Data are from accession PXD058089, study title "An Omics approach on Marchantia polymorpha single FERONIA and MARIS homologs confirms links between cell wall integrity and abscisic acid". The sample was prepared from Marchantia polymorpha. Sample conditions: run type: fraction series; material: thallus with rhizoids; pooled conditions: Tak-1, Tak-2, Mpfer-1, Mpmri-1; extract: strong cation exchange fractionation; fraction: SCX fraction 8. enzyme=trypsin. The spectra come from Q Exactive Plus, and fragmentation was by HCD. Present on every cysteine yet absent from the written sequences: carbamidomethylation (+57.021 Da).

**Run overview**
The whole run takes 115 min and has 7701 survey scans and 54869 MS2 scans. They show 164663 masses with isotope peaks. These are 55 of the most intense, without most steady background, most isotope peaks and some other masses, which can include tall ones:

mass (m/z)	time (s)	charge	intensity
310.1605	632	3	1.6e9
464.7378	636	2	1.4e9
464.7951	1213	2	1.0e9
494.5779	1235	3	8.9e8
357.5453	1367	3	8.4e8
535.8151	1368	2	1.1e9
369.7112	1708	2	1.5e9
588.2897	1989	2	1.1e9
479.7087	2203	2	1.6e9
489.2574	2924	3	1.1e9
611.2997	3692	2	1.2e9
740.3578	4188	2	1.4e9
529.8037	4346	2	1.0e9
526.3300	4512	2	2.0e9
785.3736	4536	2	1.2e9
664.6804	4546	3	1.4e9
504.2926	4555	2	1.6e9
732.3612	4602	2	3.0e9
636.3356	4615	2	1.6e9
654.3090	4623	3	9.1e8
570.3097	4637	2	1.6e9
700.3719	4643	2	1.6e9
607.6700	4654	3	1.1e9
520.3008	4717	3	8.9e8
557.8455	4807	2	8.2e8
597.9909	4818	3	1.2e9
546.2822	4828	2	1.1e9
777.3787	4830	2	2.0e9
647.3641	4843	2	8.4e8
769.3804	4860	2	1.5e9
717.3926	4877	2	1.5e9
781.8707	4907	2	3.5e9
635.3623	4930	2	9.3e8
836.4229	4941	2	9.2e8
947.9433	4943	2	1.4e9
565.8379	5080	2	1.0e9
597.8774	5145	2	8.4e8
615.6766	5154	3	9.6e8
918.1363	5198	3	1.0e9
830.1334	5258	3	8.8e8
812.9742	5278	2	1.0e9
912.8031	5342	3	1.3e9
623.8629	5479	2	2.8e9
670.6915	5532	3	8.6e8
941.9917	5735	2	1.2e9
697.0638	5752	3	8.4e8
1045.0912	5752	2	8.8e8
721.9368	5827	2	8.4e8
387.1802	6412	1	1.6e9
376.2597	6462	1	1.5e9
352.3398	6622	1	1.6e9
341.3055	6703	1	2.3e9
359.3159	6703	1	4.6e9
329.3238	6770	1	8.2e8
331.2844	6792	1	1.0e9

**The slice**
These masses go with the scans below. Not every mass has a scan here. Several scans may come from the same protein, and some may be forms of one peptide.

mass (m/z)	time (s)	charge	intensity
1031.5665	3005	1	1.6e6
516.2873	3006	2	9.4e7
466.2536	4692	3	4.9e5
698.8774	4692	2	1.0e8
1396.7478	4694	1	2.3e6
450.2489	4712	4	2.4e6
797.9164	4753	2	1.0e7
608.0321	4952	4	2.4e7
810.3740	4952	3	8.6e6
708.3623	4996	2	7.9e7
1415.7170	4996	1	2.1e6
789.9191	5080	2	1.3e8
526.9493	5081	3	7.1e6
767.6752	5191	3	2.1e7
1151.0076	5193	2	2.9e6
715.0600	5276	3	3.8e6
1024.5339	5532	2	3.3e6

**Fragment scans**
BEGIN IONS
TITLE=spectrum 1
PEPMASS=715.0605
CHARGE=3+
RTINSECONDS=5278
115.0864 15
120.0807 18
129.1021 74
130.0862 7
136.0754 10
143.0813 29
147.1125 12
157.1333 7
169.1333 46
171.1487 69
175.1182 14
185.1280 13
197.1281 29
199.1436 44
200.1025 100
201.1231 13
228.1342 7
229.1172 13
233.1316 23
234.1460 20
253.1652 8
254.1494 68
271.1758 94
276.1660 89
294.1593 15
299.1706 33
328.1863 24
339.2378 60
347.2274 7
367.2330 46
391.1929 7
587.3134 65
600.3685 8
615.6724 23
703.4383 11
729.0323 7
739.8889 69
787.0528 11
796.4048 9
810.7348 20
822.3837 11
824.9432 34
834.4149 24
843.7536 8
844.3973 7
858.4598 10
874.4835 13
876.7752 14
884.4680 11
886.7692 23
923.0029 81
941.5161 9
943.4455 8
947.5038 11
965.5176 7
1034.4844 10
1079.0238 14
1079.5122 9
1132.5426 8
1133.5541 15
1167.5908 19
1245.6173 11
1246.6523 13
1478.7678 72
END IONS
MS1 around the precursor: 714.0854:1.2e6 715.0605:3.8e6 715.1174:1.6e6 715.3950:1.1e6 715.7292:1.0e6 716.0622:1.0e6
What each peak is:
- a2, 115.0864
- immonium F, 120.0807
- y1-H2O, 129.1021
- y1-NH3, 130.0862
- b2, 143.0813
- y1, 147.1125
- b3, 200.1025
- internal AGV, 228.1342
- y2, 234.1460
- internal GVP, 254.1494
- a4, 271.1758
- b4, 299.1706
- y3, 347.2274
- internal PVGL, 367.2330
- y6, 703.4383
- y13(2+), 739.8889
- y15(2+), 824.9432
- y16(2+), 874.4835
- y17(2+), 923.0029
- y8, 965.5176
- y10, 1167.5908
- y13, 1478.7678
Rank 1: AAGVPVGLPTLSDFDKEVISK
How sure: secure, 99%
Next best: none
Source protein: Pyruvate kinase (Mp_7g03280, A0AAF6BVP1)

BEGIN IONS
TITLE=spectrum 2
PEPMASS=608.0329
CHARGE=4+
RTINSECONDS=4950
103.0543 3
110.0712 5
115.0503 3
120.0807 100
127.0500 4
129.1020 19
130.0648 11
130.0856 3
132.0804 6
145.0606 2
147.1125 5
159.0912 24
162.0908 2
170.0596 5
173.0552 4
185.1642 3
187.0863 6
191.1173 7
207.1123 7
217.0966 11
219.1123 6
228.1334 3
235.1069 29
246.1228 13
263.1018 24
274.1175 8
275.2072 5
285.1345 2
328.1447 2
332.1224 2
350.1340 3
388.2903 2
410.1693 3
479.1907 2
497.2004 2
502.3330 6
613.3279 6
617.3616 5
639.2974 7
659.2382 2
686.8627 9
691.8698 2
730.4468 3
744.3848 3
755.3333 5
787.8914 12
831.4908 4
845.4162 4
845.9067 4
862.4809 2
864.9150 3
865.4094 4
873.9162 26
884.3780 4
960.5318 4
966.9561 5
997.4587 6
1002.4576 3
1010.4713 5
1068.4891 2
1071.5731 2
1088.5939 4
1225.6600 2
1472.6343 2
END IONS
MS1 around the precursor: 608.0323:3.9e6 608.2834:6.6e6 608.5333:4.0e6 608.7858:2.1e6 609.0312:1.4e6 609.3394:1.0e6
What each peak is:
- immonium H, 110.0712
- immonium F, 120.0807
- y1-H2O, 129.1020
- y1-NH3, 130.0856
- internal GD-CO, 145.0606
- y1, 147.1125
- immonium W, 159.0912
- internal GD, 173.0552
- internal NL, 228.1334
- a2, 235.1069
- internal SW-CO, 246.1228
- b2, 263.1018
- internal SW, 274.1175
- y2, 275.2072
- internal FH, 285.1345
- internal DFS-H2O, 332.1224
- internal DFS, 350.1340
- y3, 388.2903
- b3, 410.1693
- b4-H2O, 479.1907
- b4, 497.2004
- y4, 502.3330
- y10(2+), 613.3279
- y5, 617.3616
- y11(2+), 686.8627
- y6, 730.4468
- y13(2+), 787.8914
- y7, 831.4908
- y15-H2O(2+), 864.9150
- y15-NH3(2+), 865.4094
- y15(2+), 873.9162
- y8, 960.5318
- y16(2+), 966.9561
- y17(2+), 1010.4713
- y9-NH3, 1071.5731
- y9, 1088.5939
- y10, 1225.6600
Rank 1: FDFSWGDSDFHQETLDNLKK
How sure: secure, 99%
Next best: none
Source protein: Pyruvate kinase (Mp_7g03280, A0AAF6BVP1)

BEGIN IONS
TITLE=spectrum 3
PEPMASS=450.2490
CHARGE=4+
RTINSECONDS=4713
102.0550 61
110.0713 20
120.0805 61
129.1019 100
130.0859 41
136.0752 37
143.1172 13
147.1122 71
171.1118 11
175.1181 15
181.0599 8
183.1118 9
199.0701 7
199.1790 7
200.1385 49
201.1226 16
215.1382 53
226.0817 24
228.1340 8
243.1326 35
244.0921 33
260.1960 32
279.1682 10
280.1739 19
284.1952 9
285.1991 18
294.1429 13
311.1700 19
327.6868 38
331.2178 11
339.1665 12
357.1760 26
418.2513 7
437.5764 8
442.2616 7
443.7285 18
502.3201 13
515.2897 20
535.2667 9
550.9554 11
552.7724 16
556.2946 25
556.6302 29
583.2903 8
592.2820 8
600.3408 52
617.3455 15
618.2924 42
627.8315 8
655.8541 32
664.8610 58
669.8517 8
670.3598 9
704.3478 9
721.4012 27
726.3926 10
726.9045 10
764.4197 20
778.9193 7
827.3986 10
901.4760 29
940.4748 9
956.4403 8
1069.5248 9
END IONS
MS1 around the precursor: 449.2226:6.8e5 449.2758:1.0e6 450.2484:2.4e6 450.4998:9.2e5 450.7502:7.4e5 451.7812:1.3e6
What each peak is:
- immonium E, 102.0550
- immonium H, 110.0713
- immonium F, 120.0805
- y1-H2O, 129.1019
- y1-NH3, 130.0859
- internal GL-CO, 143.1172
- y1, 147.1122
- internal GL, 171.1118
- internal NI-CO, 200.1385
- a2, 215.1382
- internal EN-H2O, 226.0817
- internal NI, 228.1340
- b2, 243.1326
- internal EN, 244.0921
- y2, 260.1960
- b3-H2O, 339.1665
- b3, 357.1760
- y4, 502.3201
- y8(2+), 515.2897
- y10(2+), 600.3408
- y5, 617.3455
- y11-H2O(2+), 655.8541
- y11(2+), 664.8610
- b12-H2O(2+), 704.3478
- y12(2+), 721.4012
- y6, 764.4197
- y7, 901.4760
Rank 1: IENIEGLKHFDEILK
How sure: secure, 99%
Next best: none
Source protein: Pyruvate kinase (Mp_7g03280, A0AAF6BVP1)

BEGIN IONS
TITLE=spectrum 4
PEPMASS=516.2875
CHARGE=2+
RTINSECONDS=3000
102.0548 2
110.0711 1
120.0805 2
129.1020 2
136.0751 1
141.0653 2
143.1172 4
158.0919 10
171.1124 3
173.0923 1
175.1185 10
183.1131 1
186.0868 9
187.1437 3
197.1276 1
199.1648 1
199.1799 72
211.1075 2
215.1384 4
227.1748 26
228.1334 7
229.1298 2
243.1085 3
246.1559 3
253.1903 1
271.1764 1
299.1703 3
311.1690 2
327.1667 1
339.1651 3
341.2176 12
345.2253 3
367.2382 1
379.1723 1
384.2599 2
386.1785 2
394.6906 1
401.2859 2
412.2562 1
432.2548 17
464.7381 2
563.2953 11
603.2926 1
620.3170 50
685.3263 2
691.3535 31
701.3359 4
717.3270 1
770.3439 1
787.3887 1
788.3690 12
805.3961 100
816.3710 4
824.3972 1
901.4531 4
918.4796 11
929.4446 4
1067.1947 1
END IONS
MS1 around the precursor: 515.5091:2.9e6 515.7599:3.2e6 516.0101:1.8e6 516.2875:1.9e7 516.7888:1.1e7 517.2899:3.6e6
What each peak is:
- internal VA-CO, 143.1172
- y1-NH3, 158.0919
- internal VA, 171.1124
- y1, 175.1185
- internal NA, 186.0868
- a2, 199.1799
- b2, 227.1748
- internal LN, 228.1334
- y2-NH3, 229.1298
- internal NAG, 243.1085
- y2, 246.1559
- internal LNA, 299.1703
- b3, 341.2176
- y3, 345.2253
- a4, 384.2599
- y8-NH3(2+), 394.6906
- b4, 412.2562
- y4, 432.2548
- y5, 563.2953
- y6-NH3, 603.2926
- y6, 620.3170
- y7, 691.3535
- y8-H2O, 787.3887
- y8-NH3, 788.3690
- y8, 805.3961
- y9-NH3, 901.4531
- y9, 918.4796
Rank 1: LLNAGMSVAR
How sure: secure, 99%
Next best: none
Source protein: Pyruvate kinase (Mp_7g03280, A0AAF6BVP1)

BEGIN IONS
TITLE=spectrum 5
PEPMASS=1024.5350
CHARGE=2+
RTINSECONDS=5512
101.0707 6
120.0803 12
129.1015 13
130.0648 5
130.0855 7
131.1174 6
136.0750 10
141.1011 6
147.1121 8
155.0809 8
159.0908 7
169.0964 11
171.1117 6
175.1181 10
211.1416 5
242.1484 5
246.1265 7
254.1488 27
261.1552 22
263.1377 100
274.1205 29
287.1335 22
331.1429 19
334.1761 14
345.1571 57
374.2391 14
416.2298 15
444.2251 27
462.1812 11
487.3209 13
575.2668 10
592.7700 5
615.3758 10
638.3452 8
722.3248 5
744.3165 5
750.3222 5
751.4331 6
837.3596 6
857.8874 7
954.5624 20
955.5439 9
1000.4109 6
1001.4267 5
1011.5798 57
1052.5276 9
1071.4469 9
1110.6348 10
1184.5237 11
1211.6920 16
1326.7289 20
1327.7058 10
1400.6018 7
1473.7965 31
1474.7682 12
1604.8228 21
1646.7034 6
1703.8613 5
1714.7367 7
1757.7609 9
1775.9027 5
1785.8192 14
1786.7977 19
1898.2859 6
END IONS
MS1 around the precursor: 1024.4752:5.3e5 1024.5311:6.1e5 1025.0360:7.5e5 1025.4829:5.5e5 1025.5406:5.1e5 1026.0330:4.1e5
What each peak is:
- immonium Q, 101.0707
- immonium F, 120.0803
- y1-H2O, 129.1015
- y1-NH3, 130.0855
- y1, 147.1121
- internal GP, 155.0809
- internal AV, 171.1117
- internal LQ, 242.1484
- a2, 246.1265
- internal VGP, 254.1488
- y2, 261.1552
- b2, 274.1205
- internal CAV, 331.1429
- b3, 345.1571
- y3, 374.2391
- a4, 416.2298
- b4, 444.2251
- internal CAVM, 462.1812
- y4, 487.3209
- b5, 575.2668
- y5, 615.3758
- b6, 722.3248
- b7, 837.3596
- y8, 954.5624
- y9, 1011.5798
- y10, 1110.6348
- y11, 1211.6920
- y12, 1326.7289
- y13, 1473.7965
- y14, 1604.8228
Rank 1: LCAVMFDTVGPELQIINK
How sure: secure, 99%
Next best: none
Source protein: Pyruvate kinase (Mp_7g03280, A0AAF6BVP1)

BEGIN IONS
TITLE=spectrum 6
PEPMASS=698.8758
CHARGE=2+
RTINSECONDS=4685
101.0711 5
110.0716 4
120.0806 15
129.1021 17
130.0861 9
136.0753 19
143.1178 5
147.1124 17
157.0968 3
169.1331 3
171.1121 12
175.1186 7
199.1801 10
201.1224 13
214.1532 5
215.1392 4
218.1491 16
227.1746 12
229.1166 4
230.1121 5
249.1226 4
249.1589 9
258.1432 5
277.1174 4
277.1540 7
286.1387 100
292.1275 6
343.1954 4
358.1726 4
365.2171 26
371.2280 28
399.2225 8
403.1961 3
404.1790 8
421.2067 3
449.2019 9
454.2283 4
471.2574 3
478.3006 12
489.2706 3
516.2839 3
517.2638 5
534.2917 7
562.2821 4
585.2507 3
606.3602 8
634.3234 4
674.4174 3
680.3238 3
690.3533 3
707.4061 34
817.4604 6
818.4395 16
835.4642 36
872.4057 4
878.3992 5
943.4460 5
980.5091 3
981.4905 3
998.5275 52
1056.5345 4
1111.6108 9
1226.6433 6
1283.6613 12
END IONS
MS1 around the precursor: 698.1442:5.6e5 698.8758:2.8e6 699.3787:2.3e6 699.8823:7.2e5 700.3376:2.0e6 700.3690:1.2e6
What each peak is:
- immonium Q, 101.0711
- immonium F, 120.0806
- y1-H2O, 129.1021
- y1-NH3, 130.0861
- immonium Y, 136.0753
- a2, 143.1178
- y1, 147.1124
- b2, 171.1121
- y2-NH3, 201.1224
- y2, 218.1491
- internal DL, 229.1166
- internal QT, 230.1121
- internal LY-CO, 249.1589
- a3, 258.1432
- internal LY, 277.1540
- b3, 286.1387
- internal YQ, 292.1275
- internal TQI, 343.1954
- internal QTQ, 358.1726
- y3, 365.2171
- a4, 371.2280
- b4, 399.2225
- internal GDLY, 449.2019
- internal QTQI, 471.2574
- y4, 478.3006
- a5, 534.2917
- b5, 562.2821
- y5, 606.3602
- y6, 707.4061
- y7-H2O, 817.4604
- y7-NH3, 818.4395
- y7, 835.4642
- y8-H2O, 980.5091
- y8, 998.5275
- y9, 1111.6108
- y10, 1226.6433
- y11, 1283.6613
Rank 1: LGDLYQTQIFAK
How sure: secure, 99%
Next best: none
Source protein: Pyruvate kinase (Mp_7g03280, A0AAF6BVP1)

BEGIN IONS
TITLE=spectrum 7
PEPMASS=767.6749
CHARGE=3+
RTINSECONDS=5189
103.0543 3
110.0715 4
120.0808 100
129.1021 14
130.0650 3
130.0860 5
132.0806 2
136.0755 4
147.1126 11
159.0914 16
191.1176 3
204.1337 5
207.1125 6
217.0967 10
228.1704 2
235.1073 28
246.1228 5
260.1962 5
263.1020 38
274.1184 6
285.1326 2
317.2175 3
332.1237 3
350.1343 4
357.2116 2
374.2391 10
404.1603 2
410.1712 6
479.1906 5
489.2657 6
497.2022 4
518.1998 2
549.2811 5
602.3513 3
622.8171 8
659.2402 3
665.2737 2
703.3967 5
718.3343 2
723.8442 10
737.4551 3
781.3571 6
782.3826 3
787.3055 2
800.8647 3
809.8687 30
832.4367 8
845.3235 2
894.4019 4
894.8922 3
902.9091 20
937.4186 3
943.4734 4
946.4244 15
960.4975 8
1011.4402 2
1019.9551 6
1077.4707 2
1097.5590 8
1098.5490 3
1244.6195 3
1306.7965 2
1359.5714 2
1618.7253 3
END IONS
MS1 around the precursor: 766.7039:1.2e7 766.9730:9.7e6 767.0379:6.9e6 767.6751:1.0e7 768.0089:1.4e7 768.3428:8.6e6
Compared with scan 2, the neutral mass is about 128.10 Da lighter. Recurring here: that scan's b2, b3, b4 and y1. Moved by the same mass: that scan's y3 to 260.1962 (y2 here), y4 to 374.2391 (y3 here), y5 to 489.2657 (y4 here), y6 to 602.3513 (y5 here), y7 to 703.3967 (y6 here).
What each peak is:
- immonium H, 110.0715
- immonium F, 120.0808
- y1-H2O, 129.1021
- y1-NH3, 130.0860
- y1, 147.1126
- immonium W, 159.0914
- a2, 235.1073
- internal SW-CO, 246.1228
- y2, 260.1962
- b2, 263.1020
- internal SW, 274.1184
- internal FH, 285.1326
- internal DFS-H2O, 332.1237
- internal DFS, 350.1343
- y3-NH3, 357.2116
- y3, 374.2391
- b3, 410.1712
- b4-H2O, 479.1906
- y4, 489.2657
- b4, 497.2022
- y9(2+), 549.2811
- y5, 602.3513
- y10(2+), 622.8171
- b5-H2O, 665.2737
- y6, 703.3967
- y12(2+), 723.8442
- y13(2+), 781.3571
- y14-H2O(2+), 800.8647
- y14(2+), 809.8687
- y7, 832.4367
- y15-NH3(2+), 894.4019
- y15(2+), 902.9091
- y16-H2O(2+), 937.4186
- y8-NH3, 943.4734
- y16(2+), 946.4244
- y8, 960.4975
- y17-NH3(2+), 1011.4402
- y17(2+), 1019.9551
- y18(2+), 1077.4707
- y9, 1097.5590
- y10, 1244.6195
- y14, 1618.7253
Rank 1: FDFSWGDSDFHQETLDNLK
How sure: secure, 99%
Next best: none
Source protein: Pyruvate kinase (Mp_7g03280, A0AAF6BVP1)

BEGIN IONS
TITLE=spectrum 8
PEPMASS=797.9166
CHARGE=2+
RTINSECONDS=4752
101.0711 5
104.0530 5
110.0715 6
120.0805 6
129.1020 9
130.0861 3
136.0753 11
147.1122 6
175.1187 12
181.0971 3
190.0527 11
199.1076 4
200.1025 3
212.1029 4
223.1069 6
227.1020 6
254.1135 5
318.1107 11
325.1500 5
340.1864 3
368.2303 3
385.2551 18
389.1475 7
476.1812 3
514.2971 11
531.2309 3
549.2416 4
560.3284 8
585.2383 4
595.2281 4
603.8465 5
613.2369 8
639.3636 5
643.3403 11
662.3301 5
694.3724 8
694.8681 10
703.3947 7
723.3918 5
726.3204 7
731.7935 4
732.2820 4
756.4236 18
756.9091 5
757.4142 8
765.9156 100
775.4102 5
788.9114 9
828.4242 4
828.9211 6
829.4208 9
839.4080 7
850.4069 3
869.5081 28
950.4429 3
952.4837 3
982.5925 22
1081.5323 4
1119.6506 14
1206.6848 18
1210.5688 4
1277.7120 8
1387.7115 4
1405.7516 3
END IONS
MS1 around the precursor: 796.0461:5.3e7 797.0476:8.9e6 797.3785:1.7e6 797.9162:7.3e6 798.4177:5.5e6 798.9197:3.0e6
What each peak is:
- immonium Q, 101.0711
- immonium M, 104.0530
- immonium H, 110.0715
- y1, 175.1187
- b1, 190.0527
- internal EP-CO, 199.1076
- internal QA, 200.1025
- internal EP, 227.1020
- b2-CH4SO, 254.1135
- b2, 318.1107
- b3-CH4SO, 325.1500
- internal EPI, 340.1864
- y3-NH3, 368.2303
- y3, 385.2551
- b3, 389.1475
- b4, 476.1812
- y4, 514.2971
- b5-CH4SO, 549.2416
- y9(2+), 560.3284
- b5-H2O, 595.2281
- y10(2+), 603.8465
- b5, 613.2369
- y11(2+), 639.3636
- y5, 643.3403
- y12(2+), 703.3947
- b6, 726.3204
- y6, 756.4236
- prec-CH4SO(2+), 765.9156
- b7-CH4SO, 775.4102
- prec-H2O(2+), 788.9114
- b7, 839.4080
- y7, 869.5081
- b8, 952.4837
- y8, 982.5925
- b9, 1081.5323
- y9, 1119.6506
- y10, 1206.6848
- b10, 1210.5688
- y11, 1277.7120
Rank 1: [Acetyl]-M[Oxidation]QASHLLLEEPIR
How sure: secure, 99%
Next best: none
Source protein: Pyruvate kinase (Mp_7g03280, A0AAF6BVP1)

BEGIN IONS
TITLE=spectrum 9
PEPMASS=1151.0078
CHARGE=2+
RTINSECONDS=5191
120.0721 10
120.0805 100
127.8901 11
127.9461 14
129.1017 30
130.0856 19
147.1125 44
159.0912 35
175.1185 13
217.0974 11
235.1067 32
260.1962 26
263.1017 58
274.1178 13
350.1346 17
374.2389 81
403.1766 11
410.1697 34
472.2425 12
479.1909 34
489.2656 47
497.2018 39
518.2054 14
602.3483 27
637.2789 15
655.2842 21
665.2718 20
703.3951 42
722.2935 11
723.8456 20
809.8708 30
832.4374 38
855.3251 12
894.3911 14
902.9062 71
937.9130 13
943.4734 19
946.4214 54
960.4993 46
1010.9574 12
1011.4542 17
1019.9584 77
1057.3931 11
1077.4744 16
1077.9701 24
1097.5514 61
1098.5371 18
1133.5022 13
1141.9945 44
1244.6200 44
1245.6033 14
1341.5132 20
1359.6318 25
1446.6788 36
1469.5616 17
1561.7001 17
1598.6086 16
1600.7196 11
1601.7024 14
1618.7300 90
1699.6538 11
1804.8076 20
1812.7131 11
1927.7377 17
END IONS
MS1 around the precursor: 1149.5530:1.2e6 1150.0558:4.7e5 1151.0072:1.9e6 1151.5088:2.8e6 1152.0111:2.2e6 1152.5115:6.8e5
Same neutral mass as scan 7, in a different charge state and at about the same time. The peaks in common include that scan's y10, y12(2+), y14, y14(2+), y15(2+), y16(2+), y17(2+) and y18(2+).
What each peak is:
- immonium F, 120.0805
- y1-H2O, 129.1017
- y1-NH3, 130.0856
- y1, 147.1125
- immonium W, 159.0912
- a2, 235.1067
- y2, 260.1962
- b2, 263.1017
- internal SW, 274.1178
- internal DFS, 350.1346
- y3, 374.2389
- b3, 410.1697
- y4-NH3, 472.2425
- b4-H2O, 479.1909
- y4, 489.2656
- b4, 497.2018
- y5, 602.3483
- b5-H2O, 665.2718
- y6, 703.3951
- b6-H2O, 722.2935
- y12(2+), 723.8456
- y14(2+), 809.8708
- y7, 832.4374
- b7, 855.3251
- y15-NH3(2+), 894.3911
- y15(2+), 902.9062
- y16-NH3(2+), 937.9130
- y8-NH3, 943.4734
- y16(2+), 946.4214
- y8, 960.4993
- y17-H2O(2+), 1010.9574
- y17-NH3(2+), 1011.4542
- y17(2+), 1019.9584
- b9, 1057.3931
- y18(2+), 1077.4744
- y18(2+) isotope, 1077.9701
- y9, 1097.5514
- prec-H2O(2+), 1141.9945
- y10, 1244.6200
- b11, 1341.5132
- y12, 1446.6788
- b12, 1469.5616
- y13, 1561.7001
- b13, 1598.6086
- y14-H2O, 1600.7196
- y14-NH3, 1601.7024
- y14, 1618.7300
- b14, 1699.6538
- y15, 1804.8076
Rank 1: FDFSWGDSDFHQETLDNLK
How sure: secure, 99%
Next best: none
Source protein: Pyruvate kinase (Mp_7g03280, A0AAF6BVP1)

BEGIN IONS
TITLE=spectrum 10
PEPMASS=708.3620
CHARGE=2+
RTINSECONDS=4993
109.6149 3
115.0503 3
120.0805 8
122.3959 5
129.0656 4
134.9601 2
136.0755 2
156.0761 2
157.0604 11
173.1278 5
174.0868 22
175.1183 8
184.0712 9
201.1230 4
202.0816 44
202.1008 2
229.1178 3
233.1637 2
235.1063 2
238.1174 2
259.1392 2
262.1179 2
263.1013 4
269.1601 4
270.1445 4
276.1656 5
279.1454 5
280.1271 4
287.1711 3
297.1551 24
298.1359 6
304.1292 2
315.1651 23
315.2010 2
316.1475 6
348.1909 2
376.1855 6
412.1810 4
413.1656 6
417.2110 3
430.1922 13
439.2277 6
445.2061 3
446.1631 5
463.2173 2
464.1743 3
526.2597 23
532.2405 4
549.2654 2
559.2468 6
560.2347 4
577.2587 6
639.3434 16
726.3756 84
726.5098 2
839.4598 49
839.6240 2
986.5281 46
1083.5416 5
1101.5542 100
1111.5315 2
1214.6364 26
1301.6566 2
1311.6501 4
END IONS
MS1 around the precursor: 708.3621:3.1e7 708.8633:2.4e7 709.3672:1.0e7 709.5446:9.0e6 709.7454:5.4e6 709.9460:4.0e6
What each peak is:
- immonium F, 120.0805
- immonium Y, 136.0755
- internal SI-CO, 173.1278
- a2, 174.0868
- y1, 175.1183
- b2-H2O, 184.0712
- internal SI, 201.1230
- b2, 202.0816
- internal ID, 229.1178
- internal DF-CO, 235.1063
- y2-NH3, 259.1392
- internal DF, 263.1013
- y2, 276.1656
- a3, 287.1711
- b3-H2O, 297.1551
- b3-NH3, 298.1359
- b3, 315.1651
- internal SID, 316.1475
- internal FIS, 348.1909
- internal IDF, 376.1855
- b4-H2O, 412.1810
- b4-NH3, 413.1656
- b4, 430.1922
- y3, 439.2277
- internal SIDF, 463.2173
- y4, 526.2597
- a5, 549.2654
- b5-H2O, 559.2468
- b5-NH3, 560.2347
- b5, 577.2587
- y5, 639.3434
- y6, 726.3756
- y7, 839.4598
- y8, 986.5281
- y9-H2O, 1083.5416
- y9, 1101.5542
- y10, 1214.6364
Rank 1: NSIDFISLSYTR
How sure: secure, 99%
Next best: none
Source protein: Pyruvate kinase (Mp_7g03280, A0AAF6BVP1)

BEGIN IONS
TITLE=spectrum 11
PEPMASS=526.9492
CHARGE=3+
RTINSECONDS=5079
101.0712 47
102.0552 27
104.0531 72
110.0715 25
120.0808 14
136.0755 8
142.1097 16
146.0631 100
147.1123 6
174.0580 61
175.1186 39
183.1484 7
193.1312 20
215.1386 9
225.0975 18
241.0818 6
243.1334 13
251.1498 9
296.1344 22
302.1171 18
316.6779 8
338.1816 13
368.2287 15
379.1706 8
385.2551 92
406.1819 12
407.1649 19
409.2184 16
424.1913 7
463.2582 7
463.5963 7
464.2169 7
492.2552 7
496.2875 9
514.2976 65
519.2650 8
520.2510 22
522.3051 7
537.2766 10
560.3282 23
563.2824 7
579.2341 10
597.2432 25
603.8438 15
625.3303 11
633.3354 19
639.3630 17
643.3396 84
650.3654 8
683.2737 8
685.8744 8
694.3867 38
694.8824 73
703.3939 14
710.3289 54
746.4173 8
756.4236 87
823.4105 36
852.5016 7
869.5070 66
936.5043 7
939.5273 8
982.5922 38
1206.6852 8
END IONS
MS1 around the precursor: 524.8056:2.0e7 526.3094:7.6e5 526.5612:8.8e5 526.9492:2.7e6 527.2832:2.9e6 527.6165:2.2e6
Relative to scan 8, this peptide measures about 15.99 Da lighter. Recurring here: that scan's y6, y7, y8, y9(2+), y10, y10(2+), y11(2+) and y12(2+). Shifted by that mass: scan 8's b1 to 174.0580, b2 to 302.1171, b5 to 597.2432, b6 to 710.3289, b7 to 823.4105.
What each peak is:
- immonium Q, 101.0712
- immonium E, 102.0552
- immonium M, 104.0531
- immonium H, 110.0715
- a1, 146.0631
- b1, 174.0580
- y1, 175.1186
- y3(2+), 193.1312
- internal LE-CO, 215.1386
- internal SH, 225.0975
- internal LE, 243.1334
- internal HL, 251.1498
- internal ASH, 296.1344
- b2, 302.1171
- internal SHL, 338.1816
- y3-NH3, 368.2287
- y3, 385.2551
- internal ASHL, 409.2184
- internal QASH, 424.1913
- y4-H2O, 496.2875
- y4, 514.2976
- y9(2+), 560.3282
- b5-H2O, 579.2341
- b5, 597.2432
- y10(2+), 603.8438
- y5-H2O, 625.3303
- y11(2+), 639.3630
- y5, 643.3396
- y12-H2O(2+), 694.3867
- y12-NH3(2+), 694.8824
- y12(2+), 703.3939
- b6, 710.3289
- y6, 756.4236
- b7, 823.4105
- y7, 869.5070
- b8, 936.5043
- y8, 982.5922
- y10, 1206.6852
Rank 1: [Acetyl]-MQASHLLLEEPIR
How sure: secure, 99%
Next best: none
Source protein: Pyruvate kinase (Mp_7g03280, A0AAF6BVP1)

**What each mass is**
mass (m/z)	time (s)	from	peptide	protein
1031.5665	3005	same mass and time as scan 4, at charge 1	LLNAGMSVAR	Pyruvate kinase (A0AAF6BVP1)
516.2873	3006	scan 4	LLNAGMSVAR	Pyruvate kinase (A0AAF6BVP1)
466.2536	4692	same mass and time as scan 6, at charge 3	LGDLYQTQIFAK	Pyruvate kinase (A0AAF6BVP1)
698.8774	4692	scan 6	LGDLYQTQIFAK	Pyruvate kinase (A0AAF6BVP1)
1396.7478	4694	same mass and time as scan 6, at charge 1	LGDLYQTQIFAK	Pyruvate kinase (A0AAF6BVP1)
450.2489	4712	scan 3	IENIEGLKHFDEILK	Pyruvate kinase (A0AAF6BVP1)
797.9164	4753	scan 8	[Acetyl]-M[Oxidation]QASHLLLEEPIR	Pyruvate kinase (A0AAF6BVP1)
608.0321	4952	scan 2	FDFSWGDSDFHQETLDNLKK	Pyruvate kinase (A0AAF6BVP1)
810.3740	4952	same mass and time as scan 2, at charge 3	FDFSWGDSDFHQETLDNLKK	Pyruvate kinase (A0AAF6BVP1)
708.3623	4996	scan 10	NSIDFISLSYTR	Pyruvate kinase (A0AAF6BVP1)
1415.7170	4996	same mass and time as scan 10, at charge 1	NSIDFISLSYTR	Pyruvate kinase (A0AAF6BVP1)
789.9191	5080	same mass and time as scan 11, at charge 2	[Acetyl]-MQASHLLLEEPIR	Pyruvate kinase (A0AAF6BVP1)
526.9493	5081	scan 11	[Acetyl]-MQASHLLLEEPIR	Pyruvate kinase (A0AAF6BVP1)
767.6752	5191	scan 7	FDFSWGDSDFHQETLDNLK	Pyruvate kinase (A0AAF6BVP1)
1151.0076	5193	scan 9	FDFSWGDSDFHQETLDNLK	Pyruvate kinase (A0AAF6BVP1)
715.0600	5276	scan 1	AAGVPVGLPTLSDFDKEVISK	Pyruvate kinase (A0AAF6BVP1)
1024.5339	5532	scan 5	LCAVMFDTVGPELQIINK	Pyruvate kinase (A0AAF6BVP1)

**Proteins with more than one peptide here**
- Scans 1, 2, 3, 4, 5, 6, 7, 8, 9, 10 and 11: 9 peptides of Pyruvate kinase (Mp_7g03280, A0AAF6BVP1). These scans cover residues 1-13, 98-127, 135-152, 243-263, 268-279 and 294-320 of its 577 residues.